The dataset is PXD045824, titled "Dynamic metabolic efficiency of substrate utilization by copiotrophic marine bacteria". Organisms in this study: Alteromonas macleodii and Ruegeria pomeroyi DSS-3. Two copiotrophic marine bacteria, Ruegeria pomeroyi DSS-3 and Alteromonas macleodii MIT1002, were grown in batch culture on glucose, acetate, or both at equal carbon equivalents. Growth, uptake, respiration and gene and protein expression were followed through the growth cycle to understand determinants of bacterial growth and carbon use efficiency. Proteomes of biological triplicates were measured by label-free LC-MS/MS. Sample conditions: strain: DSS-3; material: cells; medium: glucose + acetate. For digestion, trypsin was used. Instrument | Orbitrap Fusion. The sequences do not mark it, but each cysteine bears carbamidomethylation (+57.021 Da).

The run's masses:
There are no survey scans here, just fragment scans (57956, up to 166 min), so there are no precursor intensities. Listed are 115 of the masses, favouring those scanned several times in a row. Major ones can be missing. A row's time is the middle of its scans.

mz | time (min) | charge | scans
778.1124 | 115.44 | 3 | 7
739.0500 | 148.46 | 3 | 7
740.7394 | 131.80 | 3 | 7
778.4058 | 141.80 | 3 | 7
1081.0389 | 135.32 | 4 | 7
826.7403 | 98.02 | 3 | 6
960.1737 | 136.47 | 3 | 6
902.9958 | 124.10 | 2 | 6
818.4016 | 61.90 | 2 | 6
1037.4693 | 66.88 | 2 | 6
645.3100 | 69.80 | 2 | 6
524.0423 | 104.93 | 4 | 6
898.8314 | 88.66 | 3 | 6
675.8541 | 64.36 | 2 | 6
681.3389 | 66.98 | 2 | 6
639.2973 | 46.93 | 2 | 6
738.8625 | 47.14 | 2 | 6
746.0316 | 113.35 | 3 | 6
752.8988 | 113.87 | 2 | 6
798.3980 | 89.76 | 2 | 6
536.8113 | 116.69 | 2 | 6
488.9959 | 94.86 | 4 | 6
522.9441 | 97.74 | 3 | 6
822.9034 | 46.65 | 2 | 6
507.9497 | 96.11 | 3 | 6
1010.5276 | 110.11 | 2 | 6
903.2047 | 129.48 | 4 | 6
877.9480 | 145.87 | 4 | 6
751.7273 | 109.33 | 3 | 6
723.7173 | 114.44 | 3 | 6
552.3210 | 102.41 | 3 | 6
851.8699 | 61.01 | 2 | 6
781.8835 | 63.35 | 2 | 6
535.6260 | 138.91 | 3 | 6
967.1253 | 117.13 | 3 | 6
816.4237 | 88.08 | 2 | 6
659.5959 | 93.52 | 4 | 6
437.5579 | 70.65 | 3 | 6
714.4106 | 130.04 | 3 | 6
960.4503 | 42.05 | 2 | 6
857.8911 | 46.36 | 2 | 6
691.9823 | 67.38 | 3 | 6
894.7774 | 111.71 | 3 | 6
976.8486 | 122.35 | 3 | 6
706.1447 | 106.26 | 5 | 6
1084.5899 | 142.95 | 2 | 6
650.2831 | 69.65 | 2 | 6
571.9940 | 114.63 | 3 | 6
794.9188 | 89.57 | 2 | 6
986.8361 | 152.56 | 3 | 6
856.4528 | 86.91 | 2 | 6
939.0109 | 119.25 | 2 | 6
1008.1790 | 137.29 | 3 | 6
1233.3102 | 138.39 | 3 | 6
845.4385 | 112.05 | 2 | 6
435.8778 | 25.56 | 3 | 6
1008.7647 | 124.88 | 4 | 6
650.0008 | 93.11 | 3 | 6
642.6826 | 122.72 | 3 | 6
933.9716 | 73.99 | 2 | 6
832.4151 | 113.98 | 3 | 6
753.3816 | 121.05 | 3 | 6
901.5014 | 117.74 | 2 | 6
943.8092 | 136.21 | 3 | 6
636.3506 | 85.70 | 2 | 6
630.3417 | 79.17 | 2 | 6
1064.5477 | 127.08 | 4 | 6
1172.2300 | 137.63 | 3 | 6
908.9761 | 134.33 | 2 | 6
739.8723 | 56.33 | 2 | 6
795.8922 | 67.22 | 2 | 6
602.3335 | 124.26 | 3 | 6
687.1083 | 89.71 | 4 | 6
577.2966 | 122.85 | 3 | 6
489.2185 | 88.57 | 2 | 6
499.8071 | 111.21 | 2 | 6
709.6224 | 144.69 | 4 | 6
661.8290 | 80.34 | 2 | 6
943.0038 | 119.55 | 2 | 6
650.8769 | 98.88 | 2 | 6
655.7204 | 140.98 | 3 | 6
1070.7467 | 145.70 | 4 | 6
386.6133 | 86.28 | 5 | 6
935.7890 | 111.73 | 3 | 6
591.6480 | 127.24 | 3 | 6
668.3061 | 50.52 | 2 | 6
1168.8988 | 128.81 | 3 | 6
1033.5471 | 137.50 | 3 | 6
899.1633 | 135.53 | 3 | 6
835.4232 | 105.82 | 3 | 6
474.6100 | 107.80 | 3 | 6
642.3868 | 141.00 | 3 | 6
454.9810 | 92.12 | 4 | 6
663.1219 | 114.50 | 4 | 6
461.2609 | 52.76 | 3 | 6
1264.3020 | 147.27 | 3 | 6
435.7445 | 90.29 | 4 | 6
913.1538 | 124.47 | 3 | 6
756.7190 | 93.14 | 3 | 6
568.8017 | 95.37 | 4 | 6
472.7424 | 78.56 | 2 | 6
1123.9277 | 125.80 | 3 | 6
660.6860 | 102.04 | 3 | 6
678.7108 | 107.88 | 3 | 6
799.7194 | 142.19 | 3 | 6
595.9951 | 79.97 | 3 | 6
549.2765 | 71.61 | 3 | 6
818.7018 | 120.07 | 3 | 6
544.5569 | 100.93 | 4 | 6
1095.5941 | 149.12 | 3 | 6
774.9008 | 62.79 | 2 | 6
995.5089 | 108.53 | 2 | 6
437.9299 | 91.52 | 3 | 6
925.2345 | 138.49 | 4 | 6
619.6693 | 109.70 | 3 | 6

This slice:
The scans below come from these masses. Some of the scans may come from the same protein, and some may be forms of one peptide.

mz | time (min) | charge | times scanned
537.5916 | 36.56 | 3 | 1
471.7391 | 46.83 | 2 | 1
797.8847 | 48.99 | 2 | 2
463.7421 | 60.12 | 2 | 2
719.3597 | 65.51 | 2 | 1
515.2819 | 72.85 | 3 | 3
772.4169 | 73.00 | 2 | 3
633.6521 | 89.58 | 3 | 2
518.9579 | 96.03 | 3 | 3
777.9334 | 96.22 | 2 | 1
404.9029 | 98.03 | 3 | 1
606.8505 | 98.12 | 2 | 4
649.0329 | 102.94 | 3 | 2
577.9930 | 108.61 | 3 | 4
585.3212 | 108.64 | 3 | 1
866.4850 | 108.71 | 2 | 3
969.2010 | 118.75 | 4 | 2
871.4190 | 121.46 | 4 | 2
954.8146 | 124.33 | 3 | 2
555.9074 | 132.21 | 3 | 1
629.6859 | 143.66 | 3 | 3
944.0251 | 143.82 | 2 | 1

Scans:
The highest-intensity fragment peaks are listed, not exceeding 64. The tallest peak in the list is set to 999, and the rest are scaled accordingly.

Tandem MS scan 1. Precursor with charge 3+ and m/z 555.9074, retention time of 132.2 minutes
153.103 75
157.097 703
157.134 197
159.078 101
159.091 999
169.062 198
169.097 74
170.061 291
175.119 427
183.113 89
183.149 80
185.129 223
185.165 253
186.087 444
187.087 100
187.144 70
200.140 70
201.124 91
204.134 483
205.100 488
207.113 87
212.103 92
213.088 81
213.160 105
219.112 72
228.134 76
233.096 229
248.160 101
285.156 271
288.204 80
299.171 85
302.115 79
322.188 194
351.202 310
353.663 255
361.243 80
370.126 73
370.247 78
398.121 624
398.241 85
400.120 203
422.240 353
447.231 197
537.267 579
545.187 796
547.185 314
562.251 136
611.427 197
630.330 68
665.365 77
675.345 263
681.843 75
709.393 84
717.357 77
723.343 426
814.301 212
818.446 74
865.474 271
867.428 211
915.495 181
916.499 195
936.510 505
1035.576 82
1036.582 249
Interpreted peaks: none
Top hit: not identified

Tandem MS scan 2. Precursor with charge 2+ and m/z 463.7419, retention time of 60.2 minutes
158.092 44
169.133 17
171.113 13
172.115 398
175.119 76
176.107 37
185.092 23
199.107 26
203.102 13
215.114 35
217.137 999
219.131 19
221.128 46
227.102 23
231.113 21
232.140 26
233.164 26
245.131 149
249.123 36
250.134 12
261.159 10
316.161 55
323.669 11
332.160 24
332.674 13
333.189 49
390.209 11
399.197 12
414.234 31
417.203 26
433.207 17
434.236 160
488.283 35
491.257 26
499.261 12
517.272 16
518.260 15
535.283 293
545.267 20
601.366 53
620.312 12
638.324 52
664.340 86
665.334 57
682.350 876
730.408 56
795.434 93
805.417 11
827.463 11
Interpreted peaks:
| m/z | ion |
|---|---|
| 175.12 | y(1) +R |
| 232.14 | y(2) +G |
| 333.19 | y(3) +T |
| 434.24 | y(4) +T |
| 535.28 | y(5) +T |
| 682.35 | y(6) +F |
| 795.43 | y(7) +I |
| 245.13 | b(2) +MI |
| 158.09 | y(1)-NH3 |
| 215.11 | y(2)-NH3 |
| 316.16 | y(3)-NH3 |
| 517.27 | y(5)-H2O |
| 518.26 | y(5)-NH3 |
| 664.34 | y(6)-H2O |
| 332.67 | y(6)-H2O++ |
| 217.14 | a(2) |
| 185.09 | int TT-H2O |
| 203.10 | int TT |
| 221.13 | int FT-CO |
| 231.11 | int FT-H2O |
| 233.16 | int IF-CO |
| 249.12 | int FT |
| 261.16 | int IF |
Top hit: MIFTTTGR
Probability: 99%
Could also be: n/a
Source protein: Cysteine synthase B (cysK, Q5LR83)

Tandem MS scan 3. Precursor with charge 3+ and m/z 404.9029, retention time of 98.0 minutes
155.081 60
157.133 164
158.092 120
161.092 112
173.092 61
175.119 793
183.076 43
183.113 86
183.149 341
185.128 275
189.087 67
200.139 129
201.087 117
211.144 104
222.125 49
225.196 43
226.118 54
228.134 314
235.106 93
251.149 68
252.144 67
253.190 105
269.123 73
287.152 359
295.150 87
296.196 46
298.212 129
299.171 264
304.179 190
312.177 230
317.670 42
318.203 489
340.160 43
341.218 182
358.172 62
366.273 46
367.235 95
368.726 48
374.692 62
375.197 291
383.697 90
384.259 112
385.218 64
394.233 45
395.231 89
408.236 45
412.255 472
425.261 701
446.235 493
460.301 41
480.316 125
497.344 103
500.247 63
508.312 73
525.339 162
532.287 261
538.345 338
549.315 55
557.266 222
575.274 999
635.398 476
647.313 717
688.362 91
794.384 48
Interpreted peaks:
| m/z | ion |
|---|---|
| 175.12 | y(1) +R |
| 375.20 | y(3) +AE |
| 446.24 | y(4) +A |
| 575.27 | y(5) +E |
| 688.36 | y(6) +I |
| 185.13 | b(2) +LA |
| 298.21 | b(3) +L |
| 412.26 | b(4) +N |
| 525.34 | b(5) +I |
| 158.09 | y(1)-NH3 |
| 358.17 | y(3)-NH3 |
| 557.27 | y(5)-H2O |
| 395.23 | b(4)-NH3 |
| 508.31 | b(5)-NH3 |
| 157.13 | a(2) |
| 384.26 | a(4) |
| 497.34 | a(5) |
| 299.17 | int ALN |
| 341.22 | int LNI |
Top hit: LALNIIEAAER
Probability: 99%
Could also be: n/a
Source protein: Cysteine synthase B (cysK, Q5LR83)
Probably co-isolated: FRLDDFSTPILHR (4+, m/z 404.97): b(2) 304.18, y(2) 312.18, y(3) 425.26, b(4) 532.29, y(4) 538.35, y(5) 635.40, b(5) 647.31, b(6) 794.38

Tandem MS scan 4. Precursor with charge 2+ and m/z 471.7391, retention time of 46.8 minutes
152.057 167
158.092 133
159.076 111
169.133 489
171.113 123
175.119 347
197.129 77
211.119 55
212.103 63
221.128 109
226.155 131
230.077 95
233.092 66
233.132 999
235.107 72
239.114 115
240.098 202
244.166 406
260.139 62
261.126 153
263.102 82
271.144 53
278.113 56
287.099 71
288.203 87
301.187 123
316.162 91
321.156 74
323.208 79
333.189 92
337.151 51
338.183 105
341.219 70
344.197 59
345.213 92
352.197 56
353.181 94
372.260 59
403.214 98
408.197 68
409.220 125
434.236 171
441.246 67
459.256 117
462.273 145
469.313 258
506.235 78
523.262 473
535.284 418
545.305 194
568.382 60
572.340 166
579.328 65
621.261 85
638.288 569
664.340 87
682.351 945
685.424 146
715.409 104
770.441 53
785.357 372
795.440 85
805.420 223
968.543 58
Compared with scan 2, this peptide measures about 15.99 Da heavier. Recurring here: scan 2's y(1), y(3), y(4), y(5), y(6) and y(7). Moved by the same mass: scan 2's b(2) to 261.13.
Interpreted peaks:
| m/z | ion |
|---|---|
| 175.12 | y(1) +R |
| 333.19 | y(3) +TG |
| 434.24 | y(4) +T |
| 535.28 | y(5) +T |
| 682.35 | y(6) +F |
| 795.44 | y(7) +I |
| 261.13 | b(2) +M[Oxidation]I |
| 408.20 | b(3) +F |
| 158.09 | y(1)-NH3 |
| 316.16 | y(3)-NH3 |
| 664.34 | y(6)-H2O |
| 197.13 | b(2)-CH4SO |
| 344.20 | b(3)-CH4SO |
| 233.13 | a(2) |
Top hit: M[Oxidation]IFTTTGR
Probability: 99%
Could also be: n/a
Source protein: Cysteine synthase B (cysK, Q5LR83)
Probably co-isolated: QQLLNTPK (2+, m/z 471.27): y(2) 244.17, y(3) 345.21, y(4) 459.26, y(5) 572.34, y(6) 685.42

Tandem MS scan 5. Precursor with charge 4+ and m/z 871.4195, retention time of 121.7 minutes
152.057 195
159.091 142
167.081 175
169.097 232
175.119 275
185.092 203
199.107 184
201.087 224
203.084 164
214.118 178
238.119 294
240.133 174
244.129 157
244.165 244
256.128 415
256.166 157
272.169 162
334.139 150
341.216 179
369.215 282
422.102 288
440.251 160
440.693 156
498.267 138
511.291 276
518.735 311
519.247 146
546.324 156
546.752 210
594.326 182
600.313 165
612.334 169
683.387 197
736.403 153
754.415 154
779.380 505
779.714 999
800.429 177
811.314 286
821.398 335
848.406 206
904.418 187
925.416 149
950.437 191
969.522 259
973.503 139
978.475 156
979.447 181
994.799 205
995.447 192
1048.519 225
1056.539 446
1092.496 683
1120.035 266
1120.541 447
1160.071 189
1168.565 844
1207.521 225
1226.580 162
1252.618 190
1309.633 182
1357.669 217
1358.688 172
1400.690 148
Interpreted peaks:
| m/z | ion |
|---|---|
| 546.32 | y(5) |
| 683.39 | y(6) +H |
| 969.52 | y(10) |
| 1056.54 | y(11) +S |
| 978.48 | y(19)++ |
| 1120.04 | y(21)++ +PW |
| 1168.57 | y(22)++ +P |
| 779.38 | y(22)+++ |
| 244.13 | b(3) +AAT |
| 612.33 | b(7) |
| 754.42 | b(9) +AA |
| 594.33 | b(7)-H2O |
| 736.40 | b(9)-H2O |
| 1226.58 | b(13)-H2O |
| 238.12 | int PSA-H2O |
| 256.13 | int PSA |
| 256.17 | int ALA |
| 369.22 | int PSAL |
| 440.25 | int PSALA |
| 159.09 | imm. W |
| 779.71 | y(22)+++ 13C |
| 1120.54 | y(21)++ 13C |
Top hit: AATPSALAAMFDPPWTTCHVGMISGGTAHNITAK
Probability: 90%
Could also be: n/a
Source protein: Acetylornithine deacetylase (argE-1, Q5LPN6)

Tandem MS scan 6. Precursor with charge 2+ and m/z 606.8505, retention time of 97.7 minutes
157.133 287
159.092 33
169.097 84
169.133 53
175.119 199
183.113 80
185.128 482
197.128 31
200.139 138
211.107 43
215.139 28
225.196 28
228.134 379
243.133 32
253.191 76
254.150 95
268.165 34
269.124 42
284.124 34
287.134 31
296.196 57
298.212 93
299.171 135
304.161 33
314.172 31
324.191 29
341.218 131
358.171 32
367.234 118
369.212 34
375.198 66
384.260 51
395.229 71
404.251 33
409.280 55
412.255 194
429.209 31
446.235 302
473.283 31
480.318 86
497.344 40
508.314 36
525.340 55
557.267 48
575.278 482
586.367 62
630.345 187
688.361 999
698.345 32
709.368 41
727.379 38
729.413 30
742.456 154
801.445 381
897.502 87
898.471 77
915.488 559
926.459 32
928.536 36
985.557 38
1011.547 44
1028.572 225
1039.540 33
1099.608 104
Same neutral mass as scan 3, in a different charge state and at about the same time. The peaks in common include scan 3's b(3), b(4), b(5), y(1), y(3), y(4), y(5) and y(6).
Interpreted peaks:
| m/z | ion |
|---|---|
| 175.12 | y(1) +R |
| 304.16 | y(2) +E |
| 375.20 | y(3) +A |
| 446.24 | y(4) +A |
| 575.28 | y(5) +E |
| 688.36 | y(6) +I |
| 801.45 | y(7) +I |
| 915.49 | y(8) +N |
| 1028.57 | y(9) +L |
| 1099.61 | y(10) +A |
| 185.13 | b(2) +LA |
| 298.21 | b(3) +L |
| 412.26 | b(4) +N |
| 525.34 | b(5) +I |
| 287.13 | y(2)-NH3 |
| 358.17 | y(3)-NH3 |
| 429.21 | y(4)-NH3 |
| 557.27 | y(5)-H2O |
| 1011.55 | y(9)-NH3 |
| 395.23 | b(4)-NH3 |
| 508.31 | b(5)-NH3 |
| 157.13 | a(2) |
| 384.26 | a(4) |
| 497.34 | a(5) |
| 200.14 | int LN-CO |
| 215.14 | int IE-CO |
| 228.13 | int LN |
| 243.13 | int IE |
| 299.17 | int ALN |
| 314.17 | int IEA |
| 341.22 | int LNI |
Top hit: LALNIIEAAER
Probability: 99%
Could also be: n/a
Source protein: Cysteine synthase B (cysK, Q5LR83)

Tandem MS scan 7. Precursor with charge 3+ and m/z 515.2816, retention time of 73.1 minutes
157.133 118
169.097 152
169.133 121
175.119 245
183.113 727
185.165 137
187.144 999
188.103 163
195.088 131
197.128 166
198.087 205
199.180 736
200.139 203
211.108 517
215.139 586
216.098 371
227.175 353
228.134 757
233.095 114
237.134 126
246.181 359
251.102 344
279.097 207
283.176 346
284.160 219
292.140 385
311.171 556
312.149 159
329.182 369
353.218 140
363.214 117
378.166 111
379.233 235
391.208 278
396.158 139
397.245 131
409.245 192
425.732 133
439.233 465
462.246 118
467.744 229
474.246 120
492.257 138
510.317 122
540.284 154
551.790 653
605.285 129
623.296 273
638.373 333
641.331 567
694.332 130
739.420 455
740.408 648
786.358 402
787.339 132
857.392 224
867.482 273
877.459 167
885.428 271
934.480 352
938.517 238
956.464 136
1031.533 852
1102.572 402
Interpreted peaks:
| m/z | ion |
|---|---|
| 246.18 | y(2) +VK |
| 409.25 | y(3) +Y |
| 540.28 | y(4) +M |
| 641.33 | y(5) +T |
| 877.46 | y(7) +HV |
| 439.23 | y(7)++ |
| 934.48 | y(8) +G |
| 467.74 | y(8)++ |
| 1031.53 | y(9) +P |
| 1102.57 | y(10) +A |
| 551.79 | y(10)++ |
| 228.13 | b(2) +LN |
| 329.18 | b(3) +T |
| 211.11 | b(2)-NH3 |
| 311.17 | b(3)-H2O |
| 200.14 | a(2) |
| 292.14 | int PGH |
| 391.21 | int PGHV |
| 396.16 | int TMY |
| 492.26 | int PGHVT |
| 623.30 | int PGHVTM |
Top hit: LNTIAPGHVTMYVK
Probability: 99%
Could also be: n/a
Source protein: Cysteine synthase B (cysK, Q5LR83)

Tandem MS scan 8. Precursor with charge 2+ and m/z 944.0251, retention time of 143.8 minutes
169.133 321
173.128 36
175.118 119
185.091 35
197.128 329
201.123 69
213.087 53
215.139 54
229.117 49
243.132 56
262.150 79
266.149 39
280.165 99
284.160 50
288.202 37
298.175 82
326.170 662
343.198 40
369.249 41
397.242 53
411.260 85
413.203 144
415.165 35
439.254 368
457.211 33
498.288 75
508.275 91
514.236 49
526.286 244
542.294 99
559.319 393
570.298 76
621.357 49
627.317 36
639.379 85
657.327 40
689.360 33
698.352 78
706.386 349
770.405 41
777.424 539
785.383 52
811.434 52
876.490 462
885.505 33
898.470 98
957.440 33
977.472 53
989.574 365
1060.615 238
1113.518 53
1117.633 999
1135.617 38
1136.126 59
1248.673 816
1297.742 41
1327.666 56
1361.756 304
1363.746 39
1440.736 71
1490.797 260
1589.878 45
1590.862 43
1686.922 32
Interpreted peaks:
| m/z | ion |
|---|---|
| 175.12 | y(1) +R |
| 262.15 | y(2) +S |
| 559.32 | y(5) +PTV |
| 706.39 | y(6) +F |
| 777.42 | y(7) +A |
| 876.49 | y(8) +V |
| 989.57 | y(9) +L |
| 1060.62 | y(10) +A |
| 1117.63 | y(11) +G |
| 1248.67 | y(12) +M |
| 1361.76 | y(13) +I |
| 1490.80 | y(14) +E |
| 1589.88 | y(15) +V |
| 1686.92 | y(16) +P |
| 201.12 | b(2) +LS |
| 298.18 | b(3) +P |
| 397.24 | b(4) +V |
| 526.29 | b(5) +E |
| 770.41 | b(7) +IM |
| 898.47 | b(9) +GA |
| 542.29 | y(5)-NH3 |
| 689.36 | y(6)-NH3 |
| 280.17 | b(3)-H2O |
| 508.28 | b(5)-H2O |
| 621.36 | b(6)-H2O |
| 173.13 | a(2) |
| 369.25 | a(4) |
| 498.29 | a(5) |
| 169.13 | int PV-CO |
| 185.09 | int SP |
| 197.13 | int PV |
| 215.14 | int EI-CO |
| 229.12 | int VE |
| 243.13 | int EI |
| 266.15 | int SPV-H2O |
| 284.16 | int SPV |
| 326.17 | int PVE |
| 413.20 | int SPVE |
| 439.25 | int PVEI |
| 570.30 | int PVEIM |
| 627.32 | int PVEIMG |
Top hit: LSPVEIMGALVAFPTVSR
Probability: 99%
Could also be: n/a
Source protein: Acetylornithine deacetylase (argE-1, Q5LPN6)

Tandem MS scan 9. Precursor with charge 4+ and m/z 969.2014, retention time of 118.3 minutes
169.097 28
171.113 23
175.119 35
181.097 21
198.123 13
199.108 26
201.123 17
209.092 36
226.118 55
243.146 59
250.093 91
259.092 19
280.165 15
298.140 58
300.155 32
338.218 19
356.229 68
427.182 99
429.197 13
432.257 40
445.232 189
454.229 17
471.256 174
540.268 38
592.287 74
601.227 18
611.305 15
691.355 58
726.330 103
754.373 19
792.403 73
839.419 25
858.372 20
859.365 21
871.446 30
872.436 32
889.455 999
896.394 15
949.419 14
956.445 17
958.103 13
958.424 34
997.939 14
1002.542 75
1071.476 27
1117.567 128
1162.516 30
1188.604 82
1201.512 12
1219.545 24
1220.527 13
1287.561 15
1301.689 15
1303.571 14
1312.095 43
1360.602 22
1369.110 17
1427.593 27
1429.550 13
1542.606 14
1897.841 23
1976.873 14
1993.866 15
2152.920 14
Interpreted peaks: none
Top hit: no confident match

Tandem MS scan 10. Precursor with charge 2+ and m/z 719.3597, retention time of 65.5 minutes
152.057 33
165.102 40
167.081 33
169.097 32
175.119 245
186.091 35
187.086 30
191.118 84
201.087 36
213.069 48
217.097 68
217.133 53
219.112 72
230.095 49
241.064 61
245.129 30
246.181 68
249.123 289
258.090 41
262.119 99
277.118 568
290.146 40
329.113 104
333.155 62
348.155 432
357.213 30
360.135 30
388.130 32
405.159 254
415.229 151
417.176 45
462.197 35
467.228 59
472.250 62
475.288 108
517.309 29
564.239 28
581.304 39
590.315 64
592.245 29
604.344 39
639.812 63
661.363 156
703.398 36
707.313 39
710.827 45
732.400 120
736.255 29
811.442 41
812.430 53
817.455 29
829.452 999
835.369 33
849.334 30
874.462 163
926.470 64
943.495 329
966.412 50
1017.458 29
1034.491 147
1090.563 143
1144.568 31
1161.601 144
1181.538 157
Interpreted peaks:
| m/z | ion |
|---|---|
| 175.12 | y(1) +R |
| 290.15 | y(2) +D |
| 517.31 | y(4) +VK |
| 604.34 | y(5) +S |
| 661.36 | y(6) +G |
| 732.40 | y(7) +A |
| 829.45 | y(8) +P |
| 415.23 | y(8)++ |
| 943.50 | y(9) +N |
| 472.25 | y(9)++ |
| 1090.56 | y(10) +F |
| 1161.60 | y(11) +A |
| 581.30 | y(11)++ |
| 277.12 | b(2) +FE |
| 348.16 | b(3) +A |
| 811.44 | y(8)-H2O |
| 812.43 | y(8)-NH3 |
| 926.47 | y(9)-NH3 |
| 1144.57 | y(11)-NH3 |
| 592.25 | b(5)-NH3 |
| 249.12 | a(2) |
| 169.10 | int PA |
| 191.12 | int AF-CO |
| 201.09 | int EA |
| 219.11 | int AF |
| 262.12 | int FN |
| 333.16 | int AFN |
| 462.20 | int EAFN |
Top hit: FEAFNPAGSVKDR
Probability: 99%
Could also be: n/a
Source protein: Cysteine synthase B (cysK, Q5LR83)
Probably co-isolated: CPFCGNIDTQVK (2+, m/z 719.83): y(2) 246.18, b(2) 258.09, b(3) 405.16, y(4) 475.29, y(5) 590.32, y(6) 703.40, b(6) 736.26, b(7) 849.33, y(8) 874.46, y(9) 1034.49

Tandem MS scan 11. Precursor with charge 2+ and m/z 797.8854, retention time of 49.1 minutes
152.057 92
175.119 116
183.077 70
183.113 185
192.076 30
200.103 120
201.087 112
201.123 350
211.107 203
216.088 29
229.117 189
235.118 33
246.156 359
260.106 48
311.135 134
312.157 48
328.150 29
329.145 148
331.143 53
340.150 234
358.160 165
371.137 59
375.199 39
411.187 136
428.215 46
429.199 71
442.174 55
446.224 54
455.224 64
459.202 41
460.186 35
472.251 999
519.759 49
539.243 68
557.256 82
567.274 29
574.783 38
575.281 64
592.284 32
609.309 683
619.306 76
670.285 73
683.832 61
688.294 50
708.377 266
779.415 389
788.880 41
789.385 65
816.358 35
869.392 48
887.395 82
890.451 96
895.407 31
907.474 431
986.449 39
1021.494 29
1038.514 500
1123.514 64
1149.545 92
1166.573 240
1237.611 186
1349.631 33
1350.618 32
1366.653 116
Interpreted peaks:
| m/z | ion |
|---|---|
| 175.12 | y(1) +R |
| 246.16 | y(2) +A |
| 375.20 | y(3) +E |
| 472.25 | y(4) +P |
| 609.31 | y(5) +H |
| 708.38 | y(6) +V |
| 779.42 | y(7) +A |
| 907.47 | y(8) +Q |
| 1038.51 | y(9) +M |
| 519.76 | y(9)++ |
| 1166.57 | y(10) +Q |
| 1237.61 | y(11) +A |
| 619.31 | y(11)++ |
| 1366.65 | y(12) +E |
| 683.83 | y(12)++ |
| 229.12 | b(2) +EV |
| 358.16 | b(3) +E |
| 429.20 | b(4) +A |
| 557.26 | b(5) +Q |
| 688.29 | b(6) +M |
| 816.36 | b(7) +Q |
| 887.40 | b(8) +A |
| 986.45 | b(9) +V |
| 1123.51 | b(10) +H |
| 455.22 | y(4)-NH3 |
| 592.28 | y(5)-NH3 |
| 890.45 | y(8)-NH3 |
| 1021.49 | y(9)-NH3 |
| 1149.55 | y(10)-NH3 |
| 574.78 | y(10)-H2O++ |
| 575.28 | y(10)-NH3++ |
| 211.11 | b(2)-H2O |
| 340.15 | b(3)-H2O |
| 411.19 | b(4)-H2O |
| 539.24 | b(5)-H2O |
| 670.29 | b(6)-H2O |
| 869.39 | b(8)-H2O |
| 201.12 | a(2) |
| 788.88 | p-H2O++ |
| 183.08 | int EA-H2O |
| 200.10 | int AQ |
| 201.09 | int EA |
| 235.12 | int HP |
| 260.11 | int QM |
| 311.14 | int EAQ-H2O |
| 329.15 | int EAQ |
| 331.14 | int AQM |
| 428.22 | int VEAQ |
| 459.20 | int AQMQ |
| 460.19 | int EAQM |
| 789.39 | p-H2O++ 13C |
Top hit: EVEAQMQAVHPEAR
Probability: 99%
Could also be: n/a
Source protein: Acetylornithine deacetylase (argE-1, Q5LPN6)

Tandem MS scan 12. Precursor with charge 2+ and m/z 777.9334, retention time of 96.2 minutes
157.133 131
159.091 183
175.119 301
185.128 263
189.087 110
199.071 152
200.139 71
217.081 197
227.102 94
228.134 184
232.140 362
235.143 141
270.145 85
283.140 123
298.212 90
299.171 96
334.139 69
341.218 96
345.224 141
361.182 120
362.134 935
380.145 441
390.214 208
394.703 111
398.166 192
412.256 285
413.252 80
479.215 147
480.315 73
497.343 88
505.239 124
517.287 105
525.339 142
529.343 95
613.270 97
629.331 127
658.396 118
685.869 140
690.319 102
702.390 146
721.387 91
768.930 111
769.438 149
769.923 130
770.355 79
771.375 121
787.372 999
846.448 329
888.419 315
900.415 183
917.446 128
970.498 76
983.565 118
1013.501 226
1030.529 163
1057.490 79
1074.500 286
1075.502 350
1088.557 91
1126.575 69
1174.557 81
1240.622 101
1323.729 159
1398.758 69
Compared with scan 3, the neutral mass is about 342.17 Da heavier. Recurring here: scan 3's b(2), b(3), b(4), b(5) and y(1). Moved by the same mass: that scan's y(5) to 917.45 (y(8) here), y(6) to 1030.53 (y(9) here).
Interpreted peaks:
| m/z | ion |
|---|---|
| 175.12 | y(1) +R |
| 232.14 | y(2) +G |
| 361.18 | y(3) +E |
| 517.29 | y(4) +R |
| 394.70 | y(7)++ +AAE |
| 917.45 | y(8) +E |
| 1030.53 | y(9) +I |
| 629.33 | y(11)++ +NI |
| 685.87 | y(12)++ +L |
| 721.39 | y(13)++ +A |
| 185.13 | b(2) +LA |
| 298.21 | b(3) +L |
| 412.26 | b(4) +N |
| 525.34 | b(5) +I |
| 1323.73 | b(12) |
| 771.38 | y(7)-NH3 |
| 900.42 | y(8)-NH3 |
| 1013.50 | y(9)-NH3 |
| 1126.58 | y(10)-NH3 |
| 1240.62 | y(11)-NH3 |
| 157.13 | a(2) |
| 497.34 | a(5) |
| 768.93 | p-H2O++ |
| 299.17 | int ALN |
| 341.22 | int LNI |
| 769.44 | p-H2O++ 13C |
Top hit: LALNIIEAAEREGR
Probability: 99%
Could also be: n/a
Source protein: Cysteine synthase B (cysK, Q5LR83)
Probably co-isolated: DTYVWTPGQDGWK (2+, m/z 776.86): b(2) 217.08, b(3) 380.15, y(3) 390.21, b(4) 479.22, y(4) 505.24, y(6) 690.32, y(7) 787.37, y(8) 888.42, y(9) 1074.50

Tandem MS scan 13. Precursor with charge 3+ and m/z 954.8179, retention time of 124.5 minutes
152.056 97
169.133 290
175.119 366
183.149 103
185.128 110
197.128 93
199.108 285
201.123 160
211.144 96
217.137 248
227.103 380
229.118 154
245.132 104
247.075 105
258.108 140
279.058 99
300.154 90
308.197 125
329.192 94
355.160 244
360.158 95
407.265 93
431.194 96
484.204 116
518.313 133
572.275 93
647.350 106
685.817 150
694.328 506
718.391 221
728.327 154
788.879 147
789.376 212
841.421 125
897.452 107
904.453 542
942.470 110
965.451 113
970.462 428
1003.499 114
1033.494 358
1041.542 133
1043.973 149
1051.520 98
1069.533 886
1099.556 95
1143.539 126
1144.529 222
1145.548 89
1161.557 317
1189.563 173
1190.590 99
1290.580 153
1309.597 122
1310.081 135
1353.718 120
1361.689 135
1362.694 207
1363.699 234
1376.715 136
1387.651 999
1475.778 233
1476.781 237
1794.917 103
Interpreted peaks:
| m/z | ion |
|---|---|
| 175.12 | y(1) +R |
| 518.31 | y(4) +MLV |
| 647.35 | y(5) +E |
| 718.39 | y(6) +A |
| 904.45 | y(8) +GE |
| 1033.49 | y(9) +E |
| 1161.56 | y(10) +Q |
| 1290.58 | y(11) +E |
| 1387.65 | y(12) +P |
| 694.33 | y(12)++ |
| 897.45 | y(16)++ |
| 229.12 | b(2) +ID |
| 970.46 | b(8) |
| 1069.53 | b(9) +V |
| 1376.72 | b(12) +PPL |
| 1475.78 | b(13) +V |
| 1143.54 | y(10)-H2O |
| 1144.53 | y(10)-NH3 |
| 572.28 | y(10)-H2O++ |
| 685.82 | y(12)-NH3++ |
| 1051.52 | b(9)-H2O |
| 1099.56 | b(20)-H2O++ |
| 201.12 | a(2) |
| 942.47 | a(8) |
| 1041.54 | a(9) |
| 169.13 | int VP-CO |
| 183.15 | int PL-CO |
| 197.13 | int VP |
| 199.11 | int PE-CO |
| 211.14 | int PL |
| 217.14 | int ML-CO |
| 227.10 | int PE |
| 245.13 | int ML |
| 258.11 | int EQ |
| 308.20 | int PPL |
| 355.16 | int PEQ |
| 407.27 | int VPPL |
| 484.20 | int PEQE |
| 1476.78 | b(13) 13C |
Top hit: IDLSEQFHVPPLVPEQEGEAEMLVR
Probability: 99%
Could also be: n/a
Source protein: Acetylornithine deacetylase (argE-1, Q5LPN6)

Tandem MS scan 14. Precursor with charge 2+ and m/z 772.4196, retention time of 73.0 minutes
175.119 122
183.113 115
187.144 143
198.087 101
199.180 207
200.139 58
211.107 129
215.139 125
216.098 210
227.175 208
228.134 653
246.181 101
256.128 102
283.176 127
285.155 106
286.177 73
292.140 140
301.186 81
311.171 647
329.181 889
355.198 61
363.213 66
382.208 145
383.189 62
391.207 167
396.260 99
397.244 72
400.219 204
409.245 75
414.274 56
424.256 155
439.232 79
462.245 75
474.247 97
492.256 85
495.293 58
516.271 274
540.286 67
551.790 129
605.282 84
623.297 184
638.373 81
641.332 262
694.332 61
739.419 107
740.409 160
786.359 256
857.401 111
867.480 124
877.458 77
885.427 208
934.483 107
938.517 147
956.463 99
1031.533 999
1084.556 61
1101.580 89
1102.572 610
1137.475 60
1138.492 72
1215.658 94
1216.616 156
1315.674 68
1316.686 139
The same neutral mass as scan 7, at another charge and at about the same time. Shared peaks include scan 7's y(4), y(5), y(7), y(7)++, y(8), y(9), y(10) and y(10)++.
Interpreted peaks:
| m/z | ion |
|---|---|
| 246.18 | y(2) +VK |
| 409.25 | y(3) +Y |
| 540.29 | y(4) +M |
| 641.33 | y(5) +T |
| 740.41 | y(6) +V |
| 877.46 | y(7) +H |
| 439.23 | y(7)++ |
| 934.48 | y(8) +G |
| 1031.53 | y(9) +P |
| 516.27 | y(9)++ |
| 1102.57 | y(10) +A |
| 551.79 | y(10)++ |
| 1215.66 | y(11) +I |
| 228.13 | b(2) +LN |
| 329.18 | b(3) +T |
| 1084.56 | y(10)-H2O |
| 211.11 | b(2)-NH3 |
| 311.17 | b(3)-H2O |
| 424.26 | b(4)-H2O |
| 495.29 | b(5)-H2O |
| 200.14 | a(2) |
| 301.19 | a(3) |
| 187.14 | int TI-CO |
| 198.09 | int NT-H2O |
| 215.14 | int TI |
| 216.10 | int NT |
| 286.18 | int TIA |
| 292.14 | int PGH |
| 391.21 | int PGHV |
| 400.22 | int NTIA |
| 492.26 | int PGHVT |
| 623.30 | int PGHVTM |
Top hit: LNTIAPGHVTMYVK
Probability: 99%
Could also be: n/a
Source protein: Cysteine synthase B (cysK, Q5LR83)

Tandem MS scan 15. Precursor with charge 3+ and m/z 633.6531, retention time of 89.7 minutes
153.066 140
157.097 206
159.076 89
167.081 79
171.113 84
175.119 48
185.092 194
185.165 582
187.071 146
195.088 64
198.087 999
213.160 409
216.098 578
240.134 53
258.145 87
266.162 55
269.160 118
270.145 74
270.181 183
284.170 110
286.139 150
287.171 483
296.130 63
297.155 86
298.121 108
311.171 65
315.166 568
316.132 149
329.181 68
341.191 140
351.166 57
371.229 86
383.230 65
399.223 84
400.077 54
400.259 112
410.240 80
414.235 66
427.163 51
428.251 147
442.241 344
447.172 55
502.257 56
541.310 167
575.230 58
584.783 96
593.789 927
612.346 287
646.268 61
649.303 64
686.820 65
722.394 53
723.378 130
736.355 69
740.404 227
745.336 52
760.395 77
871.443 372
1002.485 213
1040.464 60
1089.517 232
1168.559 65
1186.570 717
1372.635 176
Interpreted peaks:
| m/z | ion |
|---|---|
| 284.17 | y(2) +HK |
| 341.19 | y(3) +G |
| 442.24 | y(4) +T |
| 541.31 | y(5) +V |
| 612.35 | y(6) +A |
| 740.40 | y(7) +Q |
| 871.44 | y(8) +M |
| 1002.49 | y(9) +M |
| 1089.52 | y(10) +S |
| 1186.57 | y(11) +P |
| 593.79 | y(11)++ |
| 1372.64 | y(13) +GE |
| 686.82 | y(13)++ |
| 736.36 | y(14)++ +V |
| 216.10 | b(3) +GSA |
| 315.17 | b(4) +V |
| 428.25 | b(5) +I |
| 266.16 | y(2)-H2O |
| 722.39 | y(7)-H2O |
| 723.38 | y(7)-NH3 |
| 1168.56 | y(11)-H2O |
| 584.78 | y(11)-H2O++ |
| 649.30 | y(12)-H2O++ |
| 198.09 | b(3)-H2O |
| 297.16 | b(4)-H2O |
| 410.24 | b(5)-H2O |
| 287.17 | a(4) |
| 157.10 | int VG |
| 159.08 | int SA |
| 167.08 | int PS-H2O |
| 171.11 | int AV |
| 185.09 | int PS |
| 185.17 | int VI-CO |
| 187.07 | int GE |
| 195.09 | int GH |
| 213.16 | int VI |
| 240.13 | int SAV-H2O |
| 258.15 | int SAV |
| 270.18 | int IVG |
| 286.14 | int VGE |
| 298.12 | int PSM-H2O |
| 316.13 | int PSM |
| 329.18 | int AVTG |
| 371.23 | int SAVI |
| 399.22 | int IVGE |
| 447.17 | int PSMM |
| 575.23 | int PSMMQ |
| 646.27 | int PSMMQA |
Top hit: GSAVIVGEPSMMQAVTGHK
Probability: 99%
Could also be: n/a
Source protein: Acetylornithine deacetylase (argE-1, Q5LPN6)

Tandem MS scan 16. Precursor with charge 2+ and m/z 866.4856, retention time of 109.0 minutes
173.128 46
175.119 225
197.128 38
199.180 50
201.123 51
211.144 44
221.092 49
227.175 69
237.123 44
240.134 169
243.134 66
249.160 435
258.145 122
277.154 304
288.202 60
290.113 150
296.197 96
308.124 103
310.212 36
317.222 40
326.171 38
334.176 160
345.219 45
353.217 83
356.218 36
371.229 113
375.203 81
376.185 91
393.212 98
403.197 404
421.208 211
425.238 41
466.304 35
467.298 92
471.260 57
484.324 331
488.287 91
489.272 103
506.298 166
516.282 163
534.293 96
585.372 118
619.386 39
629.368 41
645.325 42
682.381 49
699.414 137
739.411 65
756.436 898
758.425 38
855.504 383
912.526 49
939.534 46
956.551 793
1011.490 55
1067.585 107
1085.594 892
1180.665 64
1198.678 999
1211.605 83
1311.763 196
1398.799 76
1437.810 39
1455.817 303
Interpreted peaks:
| m/z | ion |
|---|---|
| 175.12 | y(1) +R |
| 288.20 | y(2) +I |
| 484.32 | y(4) +PV |
| 585.37 | y(5) +T |
| 699.41 | y(6) +N |
| 756.44 | y(7) +G |
| 855.50 | y(8) +V |
| 956.55 | y(9) +T |
| 1085.59 | y(10) +E |
| 1198.68 | y(11) +L |
| 1311.76 | y(12) +I |
| 1398.80 | y(13) +S |
| 1455.82 | y(14) +G |
| 277.15 | b(2) +LY |
| 334.18 | b(3) +G |
| 421.21 | b(4) +S |
| 534.29 | b(5) +I |
| 467.30 | y(4)-NH3 |
| 682.38 | y(6)-NH3 |
| 739.41 | y(7)-NH3 |
| 939.53 | y(9)-NH3 |
| 1067.59 | y(10)-H2O |
| 1180.67 | y(11)-H2O |
| 1437.81 | y(14)-H2O |
| 403.20 | b(4)-H2O |
| 516.28 | b(5)-H2O |
| 629.37 | b(6)-H2O |
| 249.16 | a(2) |
| 393.21 | a(4) |
| 506.30 | a(5) |
| 173.13 | int SI-CO |
| 197.13 | int PV |
| 199.18 | int IL-CO |
| 201.12 | int SI |
| 221.09 | int YG |
| 227.18 | int IL |
| 240.13 | int GSI-H2O |
| 243.13 | int LE |
| 258.15 | int GSI |
| 290.11 | int YGS-H2O |
| 308.12 | int YGS |
| 310.21 | int PVI |
| 356.22 | int ILE |
| 371.23 | int GSIL |
Top hit: LYGSILETVGNTPVIR
Probability: 99%
Could also be: n/a
Source protein: Cysteine synthase B (cysK, Q5LR83)

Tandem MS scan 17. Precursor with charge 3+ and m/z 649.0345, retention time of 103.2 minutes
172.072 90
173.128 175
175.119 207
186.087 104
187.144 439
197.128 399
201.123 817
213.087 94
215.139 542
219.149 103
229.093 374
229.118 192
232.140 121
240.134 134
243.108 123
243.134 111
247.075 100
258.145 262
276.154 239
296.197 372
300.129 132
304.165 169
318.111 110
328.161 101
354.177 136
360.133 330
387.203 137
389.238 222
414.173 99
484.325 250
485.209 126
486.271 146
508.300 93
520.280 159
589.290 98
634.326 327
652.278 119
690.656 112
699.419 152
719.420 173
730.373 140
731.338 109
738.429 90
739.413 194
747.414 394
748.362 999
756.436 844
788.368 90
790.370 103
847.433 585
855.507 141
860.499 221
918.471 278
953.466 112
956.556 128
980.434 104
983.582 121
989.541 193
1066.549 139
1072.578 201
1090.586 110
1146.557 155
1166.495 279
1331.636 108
Compared with scan 16, this peptide measures about 213.13 Da heavier. Shared peaks include that scan's y(1), y(4), y(6), y(7), y(8) and y(9). Shifted by that mass: that scan's b(4) to 634.33 (b(6) here), b(5) to 747.41 (b(7) here).
Interpreted peaks:
| m/z | ion |
|---|---|
| 175.12 | y(1) +R |
| 484.33 | y(4) +PVI |
| 699.42 | y(6) +NT |
| 756.44 | y(7) +G |
| 855.51 | y(8) +V |
| 956.56 | y(9) +T |
| 634.33 | b(6) |
| 747.41 | b(7) +I |
| 860.50 | b(8) +L |
| 989.54 | b(9) +E |
| 1090.59 | b(10) +T |
| 738.43 | y(7)-H2O |
| 739.41 | y(7)-NH3 |
| 486.27 | b(9)-H2O++ |
| 1072.58 | b(10)-H2O |
| 719.42 | a(7) |
| 240.13 | int GSI-H2O |
| 258.15 | int GSI |
Top hit: GRLYGSILETVGNTPVIR
Probability: 99%
Could also be: n/a
Source protein: Cysteine synthase B (cysK, Q5LR83)
Probably co-isolated: ITVFGVGGAGGNAVNNMIEK (3+, m/z 650.00): b(2) 215.14, y(2) 276.15, y(3) 389.24, y(4) 520.28, y(6) 748.36, y(7) 847.43, y(8) 918.47, y(11) 1146.56, y(14) 1331.64

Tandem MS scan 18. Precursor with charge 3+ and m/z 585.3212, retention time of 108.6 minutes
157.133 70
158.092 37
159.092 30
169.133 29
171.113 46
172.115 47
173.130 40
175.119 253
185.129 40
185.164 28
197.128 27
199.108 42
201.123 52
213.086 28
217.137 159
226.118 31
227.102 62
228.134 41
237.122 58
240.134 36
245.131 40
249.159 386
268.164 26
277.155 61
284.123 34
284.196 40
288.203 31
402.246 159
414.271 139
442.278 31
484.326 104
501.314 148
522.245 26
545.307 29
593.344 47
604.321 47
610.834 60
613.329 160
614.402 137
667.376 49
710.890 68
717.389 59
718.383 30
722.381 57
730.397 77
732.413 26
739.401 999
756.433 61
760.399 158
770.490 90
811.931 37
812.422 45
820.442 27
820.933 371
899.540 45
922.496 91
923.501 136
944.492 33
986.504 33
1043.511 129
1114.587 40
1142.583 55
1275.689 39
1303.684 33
Compared with scan 16, the neutral mass is about 21.99 Da heavier. The peaks in common include that scan's b(2), y(1), y(2), y(4) and y(7).
Interpreted peaks:
| m/z | ion |
|---|---|
| 175.12 | y(1) +R |
| 288.20 | y(2) +I |
| 484.33 | y(4) +PV |
| 756.43 | y(7) +GNT |
| 610.83 | y(11)++ |
| 667.38 | y(12)++ +I |
| 710.89 | y(13)++ +S |
| 739.40 | y(14)++ +G |
| 820.93 | y(15)++ +Y |
| 277.16 | b(2) +LY |
| 158.09 | y(1)-NH3 |
| 730.40 | y(14)-H2O++ |
| 811.93 | y(15)-H2O++ |
| 812.42 | y(15)-NH3++ |
| 249.16 | a(2) |
| 169.13 | int PV-CO |
| 171.11 | int TP-CO |
| 173.13 | int SI-CO |
| 197.13 | int PV |
| 199.11 | int TP |
| 201.12 | int SI |
Top hit: LYGSILETVGNTPVIR with a sodium ion in place of a proton (+21.982 Da) (unlocalised)
Probability: 90%
Could also be: n/a
Source protein: Cysteine synthase B (cysK, Q5LR83)

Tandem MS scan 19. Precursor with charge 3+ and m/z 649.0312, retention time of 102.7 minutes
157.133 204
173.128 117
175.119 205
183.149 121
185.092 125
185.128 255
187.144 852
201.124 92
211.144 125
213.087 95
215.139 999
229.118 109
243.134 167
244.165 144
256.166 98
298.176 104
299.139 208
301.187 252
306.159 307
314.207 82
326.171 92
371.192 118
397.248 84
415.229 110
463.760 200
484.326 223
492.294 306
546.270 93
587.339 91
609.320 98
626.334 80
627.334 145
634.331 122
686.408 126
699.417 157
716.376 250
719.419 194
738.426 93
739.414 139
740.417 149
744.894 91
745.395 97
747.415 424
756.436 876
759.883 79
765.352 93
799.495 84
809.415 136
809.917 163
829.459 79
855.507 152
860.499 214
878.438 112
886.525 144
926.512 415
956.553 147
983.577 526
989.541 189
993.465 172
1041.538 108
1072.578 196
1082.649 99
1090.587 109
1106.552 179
The same precursor as scan 17. Recurring here: that scan's b(9), b(10), y(1), y(4), y(6), y(7), y(8) and y(9).
Interpreted peaks:
| m/z | ion |
|---|---|
| 175.12 | y(1) +R |
| 484.33 | y(4) +PVI |
| 699.42 | y(6) +NT |
| 756.44 | y(7) +G |
| 855.51 | y(8) +V |
| 956.55 | y(9) +T |
| 634.33 | b(6) |
| 747.42 | b(7) +I |
| 860.50 | b(8) +L |
| 989.54 | b(9) +E |
| 1090.59 | b(10) +T |
| 738.43 | y(7)-H2O |
| 739.41 | y(7)-NH3 |
| 1072.58 | b(10)-H2O |
| 719.42 | a(7) |
| 298.18 | int TPV |
Top hit: GRLYGSILETVGNTPVIR
Probability: 99%
Could also be: n/a
Source protein: Cysteine synthase B (cysK, Q5LR83)
Probably co-isolated: TIVPSIVTELPK (2+, m/z 648.89): b(2) 215.14, y(2) 244.17, b(3) 314.21, y(5) 587.34, y(6) 686.41, y(7) 799.50, y(8) 886.53, y(9) 983.58, y(10) 1082.65

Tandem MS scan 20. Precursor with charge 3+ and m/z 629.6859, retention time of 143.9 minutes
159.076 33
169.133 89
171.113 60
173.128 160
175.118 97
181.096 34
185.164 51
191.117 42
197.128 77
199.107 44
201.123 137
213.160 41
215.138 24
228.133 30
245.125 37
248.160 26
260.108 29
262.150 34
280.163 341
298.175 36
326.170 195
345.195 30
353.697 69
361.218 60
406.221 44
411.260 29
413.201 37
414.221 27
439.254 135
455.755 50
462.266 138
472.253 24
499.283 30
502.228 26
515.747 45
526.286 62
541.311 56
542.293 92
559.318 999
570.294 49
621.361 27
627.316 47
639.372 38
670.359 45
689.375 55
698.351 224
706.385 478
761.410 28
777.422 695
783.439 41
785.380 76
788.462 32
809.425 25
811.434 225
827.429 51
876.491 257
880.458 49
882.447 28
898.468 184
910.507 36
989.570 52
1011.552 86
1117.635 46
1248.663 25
Same neutral mass as scan 8, at another charge and at about the same time. The peaks in common include scan 8's y(2), y(5), y(6), y(7), y(8), y(9), y(11) and y(12).
Interpreted peaks:
| m/z | ion |
|---|---|
| 175.12 | y(1) +R |
| 262.15 | y(2) +S |
| 361.22 | y(3) +V |
| 462.27 | y(4) +T |
| 559.32 | y(5) +P |
| 280.16 | y(5)++ |
| 706.39 | y(6) +F |
| 353.70 | y(6)++ |
| 777.42 | y(7) +A |
| 876.49 | y(8) +V |
| 989.57 | y(9) +L |
| 1117.64 | y(11) +GA |
| 1248.66 | y(12) +M |
| 201.12 | b(2) +LS |
| 298.18 | b(3) +P |
| 526.29 | b(5) +VE |
| 639.37 | b(6) +I |
| 827.43 | b(8) +MG |
| 898.47 | b(9) +A |
| 1011.55 | b(10) +L |
| 245.13 | y(2)-NH3 |
| 541.31 | y(5)-H2O |
| 542.29 | y(5)-NH3 |
| 621.36 | b(6)-H2O |
| 809.43 | b(8)-H2O |
| 880.46 | b(9)-H2O |
| 173.13 | a(2) |
| 169.13 | int PV-CO |
| 171.11 | int VA |
| 181.10 | int PT-H2O |
| 185.16 | int LV-CO |
| 197.13 | int PV |
| 199.11 | int PT |
| 213.16 | int LV |
| 326.17 | int PVE |
| 413.20 | int SPVE |
| 439.25 | int PVEI |
| 570.29 | int PVEIM |
| 627.32 | int PVEIMG |
Top hit: LSPVEIMGALVAFPTVSR
Probability: 99%
Could also be: n/a
Source protein: Acetylornithine deacetylase (argE-1, Q5LPN6)

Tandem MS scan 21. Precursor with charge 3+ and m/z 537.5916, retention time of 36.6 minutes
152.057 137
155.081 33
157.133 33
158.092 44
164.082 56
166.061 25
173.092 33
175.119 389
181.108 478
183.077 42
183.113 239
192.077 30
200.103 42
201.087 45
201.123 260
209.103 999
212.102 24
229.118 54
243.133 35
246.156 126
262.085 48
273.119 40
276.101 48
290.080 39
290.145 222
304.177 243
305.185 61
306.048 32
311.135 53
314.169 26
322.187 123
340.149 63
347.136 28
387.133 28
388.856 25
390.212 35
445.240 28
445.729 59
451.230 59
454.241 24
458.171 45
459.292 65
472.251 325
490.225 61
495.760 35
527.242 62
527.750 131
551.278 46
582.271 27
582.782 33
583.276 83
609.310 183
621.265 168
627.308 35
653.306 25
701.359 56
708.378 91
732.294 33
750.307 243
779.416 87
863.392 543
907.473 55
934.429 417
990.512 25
Against scan 11, this peptide measures about 16.00 Da heavier. Recurring here: that scan's b(2), y(1), y(2), y(4), y(5), y(6), y(7) and y(8). Shifted by that mass, divided by the ion's charge: that scan's y(11)++ to 627.31.
Interpreted peaks:
| m/z | ion |
|---|---|
| 175.12 | y(1) +R |
| 246.16 | y(2) +A |
| 472.25 | y(4) +PE |
| 609.31 | y(5) +H |
| 708.38 | y(6) +V |
| 779.42 | y(7) +A |
| 390.21 | y(7)++ |
| 907.47 | y(8) +Q |
| 454.24 | y(8)++ |
| 627.31 | y(11)++ +AQM[Oxidation] |
| 229.12 | b(2) +EV |
| 158.09 | y(1)-NH3 |
| 445.24 | y(8)-H2O++ |
| 445.73 | y(8)-NH3++ |
| 990.51 | y(9)-CH4SO |
| 582.78 | y(10)-H2O++ |
| 583.28 | y(10)-NH3++ |
| 340.15 | b(3)-H2O |
| 201.12 | a(2) |
| 347.14 | int AQM[Oxidation] |
Top hit: EVEAQM[Oxidation]QAVHPEAR
Probability: 99%
Could also be: n/a
Source protein: Acetylornithine deacetylase (argE-1, Q5LPN6)
Probably co-isolated: HAIEMAEDR (2+, m/z 536.25): b(2) 209.10, y(2) 290.15, b(3) 322.19, b(4) 451.23, y(4) 490.23, b(5) 582.27, y(5) 621.27, b(6) 653.31, y(6) 750.31, y(7) 863.39, y(8) 934.43

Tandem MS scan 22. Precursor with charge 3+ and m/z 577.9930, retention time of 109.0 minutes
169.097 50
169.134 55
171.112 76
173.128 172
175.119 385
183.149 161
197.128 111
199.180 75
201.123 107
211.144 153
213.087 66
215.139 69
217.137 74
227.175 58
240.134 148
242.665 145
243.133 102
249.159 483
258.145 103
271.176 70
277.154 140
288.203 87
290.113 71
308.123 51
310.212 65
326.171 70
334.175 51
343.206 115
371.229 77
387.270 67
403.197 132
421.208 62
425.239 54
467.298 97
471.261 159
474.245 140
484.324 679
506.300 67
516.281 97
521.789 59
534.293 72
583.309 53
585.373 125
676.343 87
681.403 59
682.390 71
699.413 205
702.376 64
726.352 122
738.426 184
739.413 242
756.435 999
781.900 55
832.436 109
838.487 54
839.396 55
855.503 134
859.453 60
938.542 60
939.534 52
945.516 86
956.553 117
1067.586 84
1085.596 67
The same neutral mass as scan 16, at another charge and at about the same time. The peaks in common include that scan's y(2), y(4), y(5), y(6), y(7), y(8), y(9) and y(10).
Interpreted peaks:
| m/z | ion |
|---|---|
| 175.12 | y(1) +R |
| 288.20 | y(2) +I |
| 387.27 | y(3) +V |
| 484.32 | y(4) +P |
| 242.67 | y(4)++ |
| 585.37 | y(5) +T |
| 699.41 | y(6) +N |
| 756.44 | y(7) +G |
| 855.50 | y(8) +V |
| 956.55 | y(9) +T |
| 1085.60 | y(10) +E |
| 277.15 | b(2) +LY |
| 334.18 | b(3) +G |
| 421.21 | b(4) +S |
| 534.29 | b(5) +I |
| 271.18 | y(2)-NH3 |
| 467.30 | y(4)-NH3 |
| 681.40 | y(6)-H2O |
| 682.39 | y(6)-NH3 |
| 738.43 | y(7)-H2O |
| 739.41 | y(7)-NH3 |
| 938.54 | y(9)-H2O |
| 1067.59 | y(10)-H2O |
| 403.20 | b(4)-H2O |
| 516.28 | b(5)-H2O |
| 859.45 | b(8)-H2O |
| 249.16 | a(2) |
| 506.30 | a(5) |
| 169.13 | int PV-CO |
| 173.13 | int SI-CO |
| 197.13 | int PV |
| 199.18 | int IL-CO |
| 201.12 | int SI |
| 215.14 | int LE-CO |
| 227.18 | int IL |
| 240.13 | int GSI-H2O |
| 243.13 | int LE |
| 258.15 | int GSI |
| 290.11 | int YGS-H2O |
| 308.12 | int YGS |
| 310.21 | int PVI |
| 371.23 | int GSIL |
Top hit: LYGSILETVGNTPVIR
Probability: 99%
Could also be: n/a
Source protein: Cysteine synthase B (cysK, Q5LR83)

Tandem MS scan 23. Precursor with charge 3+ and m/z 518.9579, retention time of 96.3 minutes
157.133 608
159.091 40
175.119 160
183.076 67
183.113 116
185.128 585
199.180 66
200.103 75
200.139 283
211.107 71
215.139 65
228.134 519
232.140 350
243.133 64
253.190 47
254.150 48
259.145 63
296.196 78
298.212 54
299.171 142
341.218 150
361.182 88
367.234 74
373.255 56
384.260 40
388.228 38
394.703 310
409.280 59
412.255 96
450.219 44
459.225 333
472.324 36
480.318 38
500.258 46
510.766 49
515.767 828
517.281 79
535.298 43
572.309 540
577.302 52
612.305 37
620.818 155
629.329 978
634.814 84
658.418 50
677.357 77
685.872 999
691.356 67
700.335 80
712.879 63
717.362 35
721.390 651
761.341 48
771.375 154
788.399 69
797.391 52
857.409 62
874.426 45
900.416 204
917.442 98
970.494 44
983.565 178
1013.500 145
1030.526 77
Same neutral mass as scan 12, at another charge and at about the same time. The peaks in common include scan 12's y(3), y(4), y(7)++, y(8), y(9), y(11)++, y(12)++ and y(13)++.
Interpreted peaks:
| m/z | ion |
|---|---|
| 175.12 | y(1) +R |
| 232.14 | y(2) +G |
| 361.18 | y(3) +E |
| 517.28 | y(4) +R |
| 259.15 | y(4)++ |
| 717.36 | y(6) +AE |
| 788.40 | y(7) +A |
| 394.70 | y(7)++ |
| 917.44 | y(8) +E |
| 459.23 | y(8)++ |
| 1030.53 | y(9) +I |
| 515.77 | y(9)++ |
| 572.31 | y(10)++ +I |
| 629.33 | y(11)++ +N |
| 685.87 | y(12)++ +L |
| 721.39 | y(13)++ +A |
| 185.13 | b(2) +LA |
| 298.21 | b(3) +L |
| 412.26 | b(4) +N |
| 500.26 | y(4)-NH3 |
| 700.34 | y(6)-NH3 |
| 771.38 | y(7)-NH3 |
| 900.42 | y(8)-NH3 |
| 450.22 | y(8)-H2O++ |
| 1013.50 | y(9)-NH3 |
| 620.82 | y(11)-NH3++ |
| 677.36 | y(12)-NH3++ |
| 712.88 | y(13)-NH3++ |
| 157.13 | a(2) |
| 384.26 | a(4) |
| 200.14 | int LN-CO |
| 215.14 | int IE-CO |
| 228.13 | int LN |
| 243.13 | int IE |
| 299.17 | int ALN |
| 341.22 | int LNI |
Top hit: LALNIIEAAEREGR
Probability: 99%
Could also be: n/a
Source protein: Cysteine synthase B (cysK, Q5LR83)

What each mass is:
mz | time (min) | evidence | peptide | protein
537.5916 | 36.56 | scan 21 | EVEAQM[Oxidation]QAVHPEAR | argE-1
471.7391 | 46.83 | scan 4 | M[Oxidation]IFTTTGR | cysK
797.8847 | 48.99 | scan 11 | EVEAQMQAVHPEAR | argE-1
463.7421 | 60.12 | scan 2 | MIFTTTGR | cysK
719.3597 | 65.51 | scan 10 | FEAFNPAGSVKDR | cysK
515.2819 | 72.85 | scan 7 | LNTIAPGHVTMYVK | cysK
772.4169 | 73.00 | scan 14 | LNTIAPGHVTMYVK | cysK
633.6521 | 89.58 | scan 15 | GSAVIVGEPSMMQAVTGHK | argE-1
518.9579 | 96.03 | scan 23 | LALNIIEAAEREGR | cysK
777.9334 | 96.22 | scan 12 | LALNIIEAAEREGR | cysK
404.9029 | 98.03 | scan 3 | LALNIIEAAER | cysK
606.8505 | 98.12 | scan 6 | LALNIIEAAER | cysK
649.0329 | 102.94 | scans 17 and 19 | GRLYGSILETVGNTPVIR | cysK
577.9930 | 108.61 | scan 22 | LYGSILETVGNTPVIR | cysK
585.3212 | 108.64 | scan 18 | LYGSILETVGNTPVIR plus a sodium ion in place of a proton (+21.982 Da), site not determined | cysK
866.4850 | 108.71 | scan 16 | LYGSILETVGNTPVIR | cysK
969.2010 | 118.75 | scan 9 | unassigned | -
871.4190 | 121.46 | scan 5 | AATPSALAAMFDPPWTTCHVGMISGGTAHNITAK | argE-1
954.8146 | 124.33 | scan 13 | IDLSEQFHVPPLVPEQEGEAEMLVR | argE-1
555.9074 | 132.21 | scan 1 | unassigned | -
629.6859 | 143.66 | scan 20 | LSPVEIMGALVAFPTVSR | argE-1
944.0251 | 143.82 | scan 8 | LSPVEIMGALVAFPTVSR | argE-1

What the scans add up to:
- Scans 2, 3, 4, 6, 7, 10, 12, 14, 16, 17, 18, 19, 22 and 23: 7 peptides of Cysteine synthase B (cysK, Q5LR83). These scans cover residues 1-67 of its 354 residues.
- Scans 5, 8, 11, 13, 15, 20 and 21: 5 peptides of Acetylornithine deacetylase (argE-1, Q5LPN6). These scans cover residues 5-22, 159-177, 222-255 and 284-322 of its 388 residues.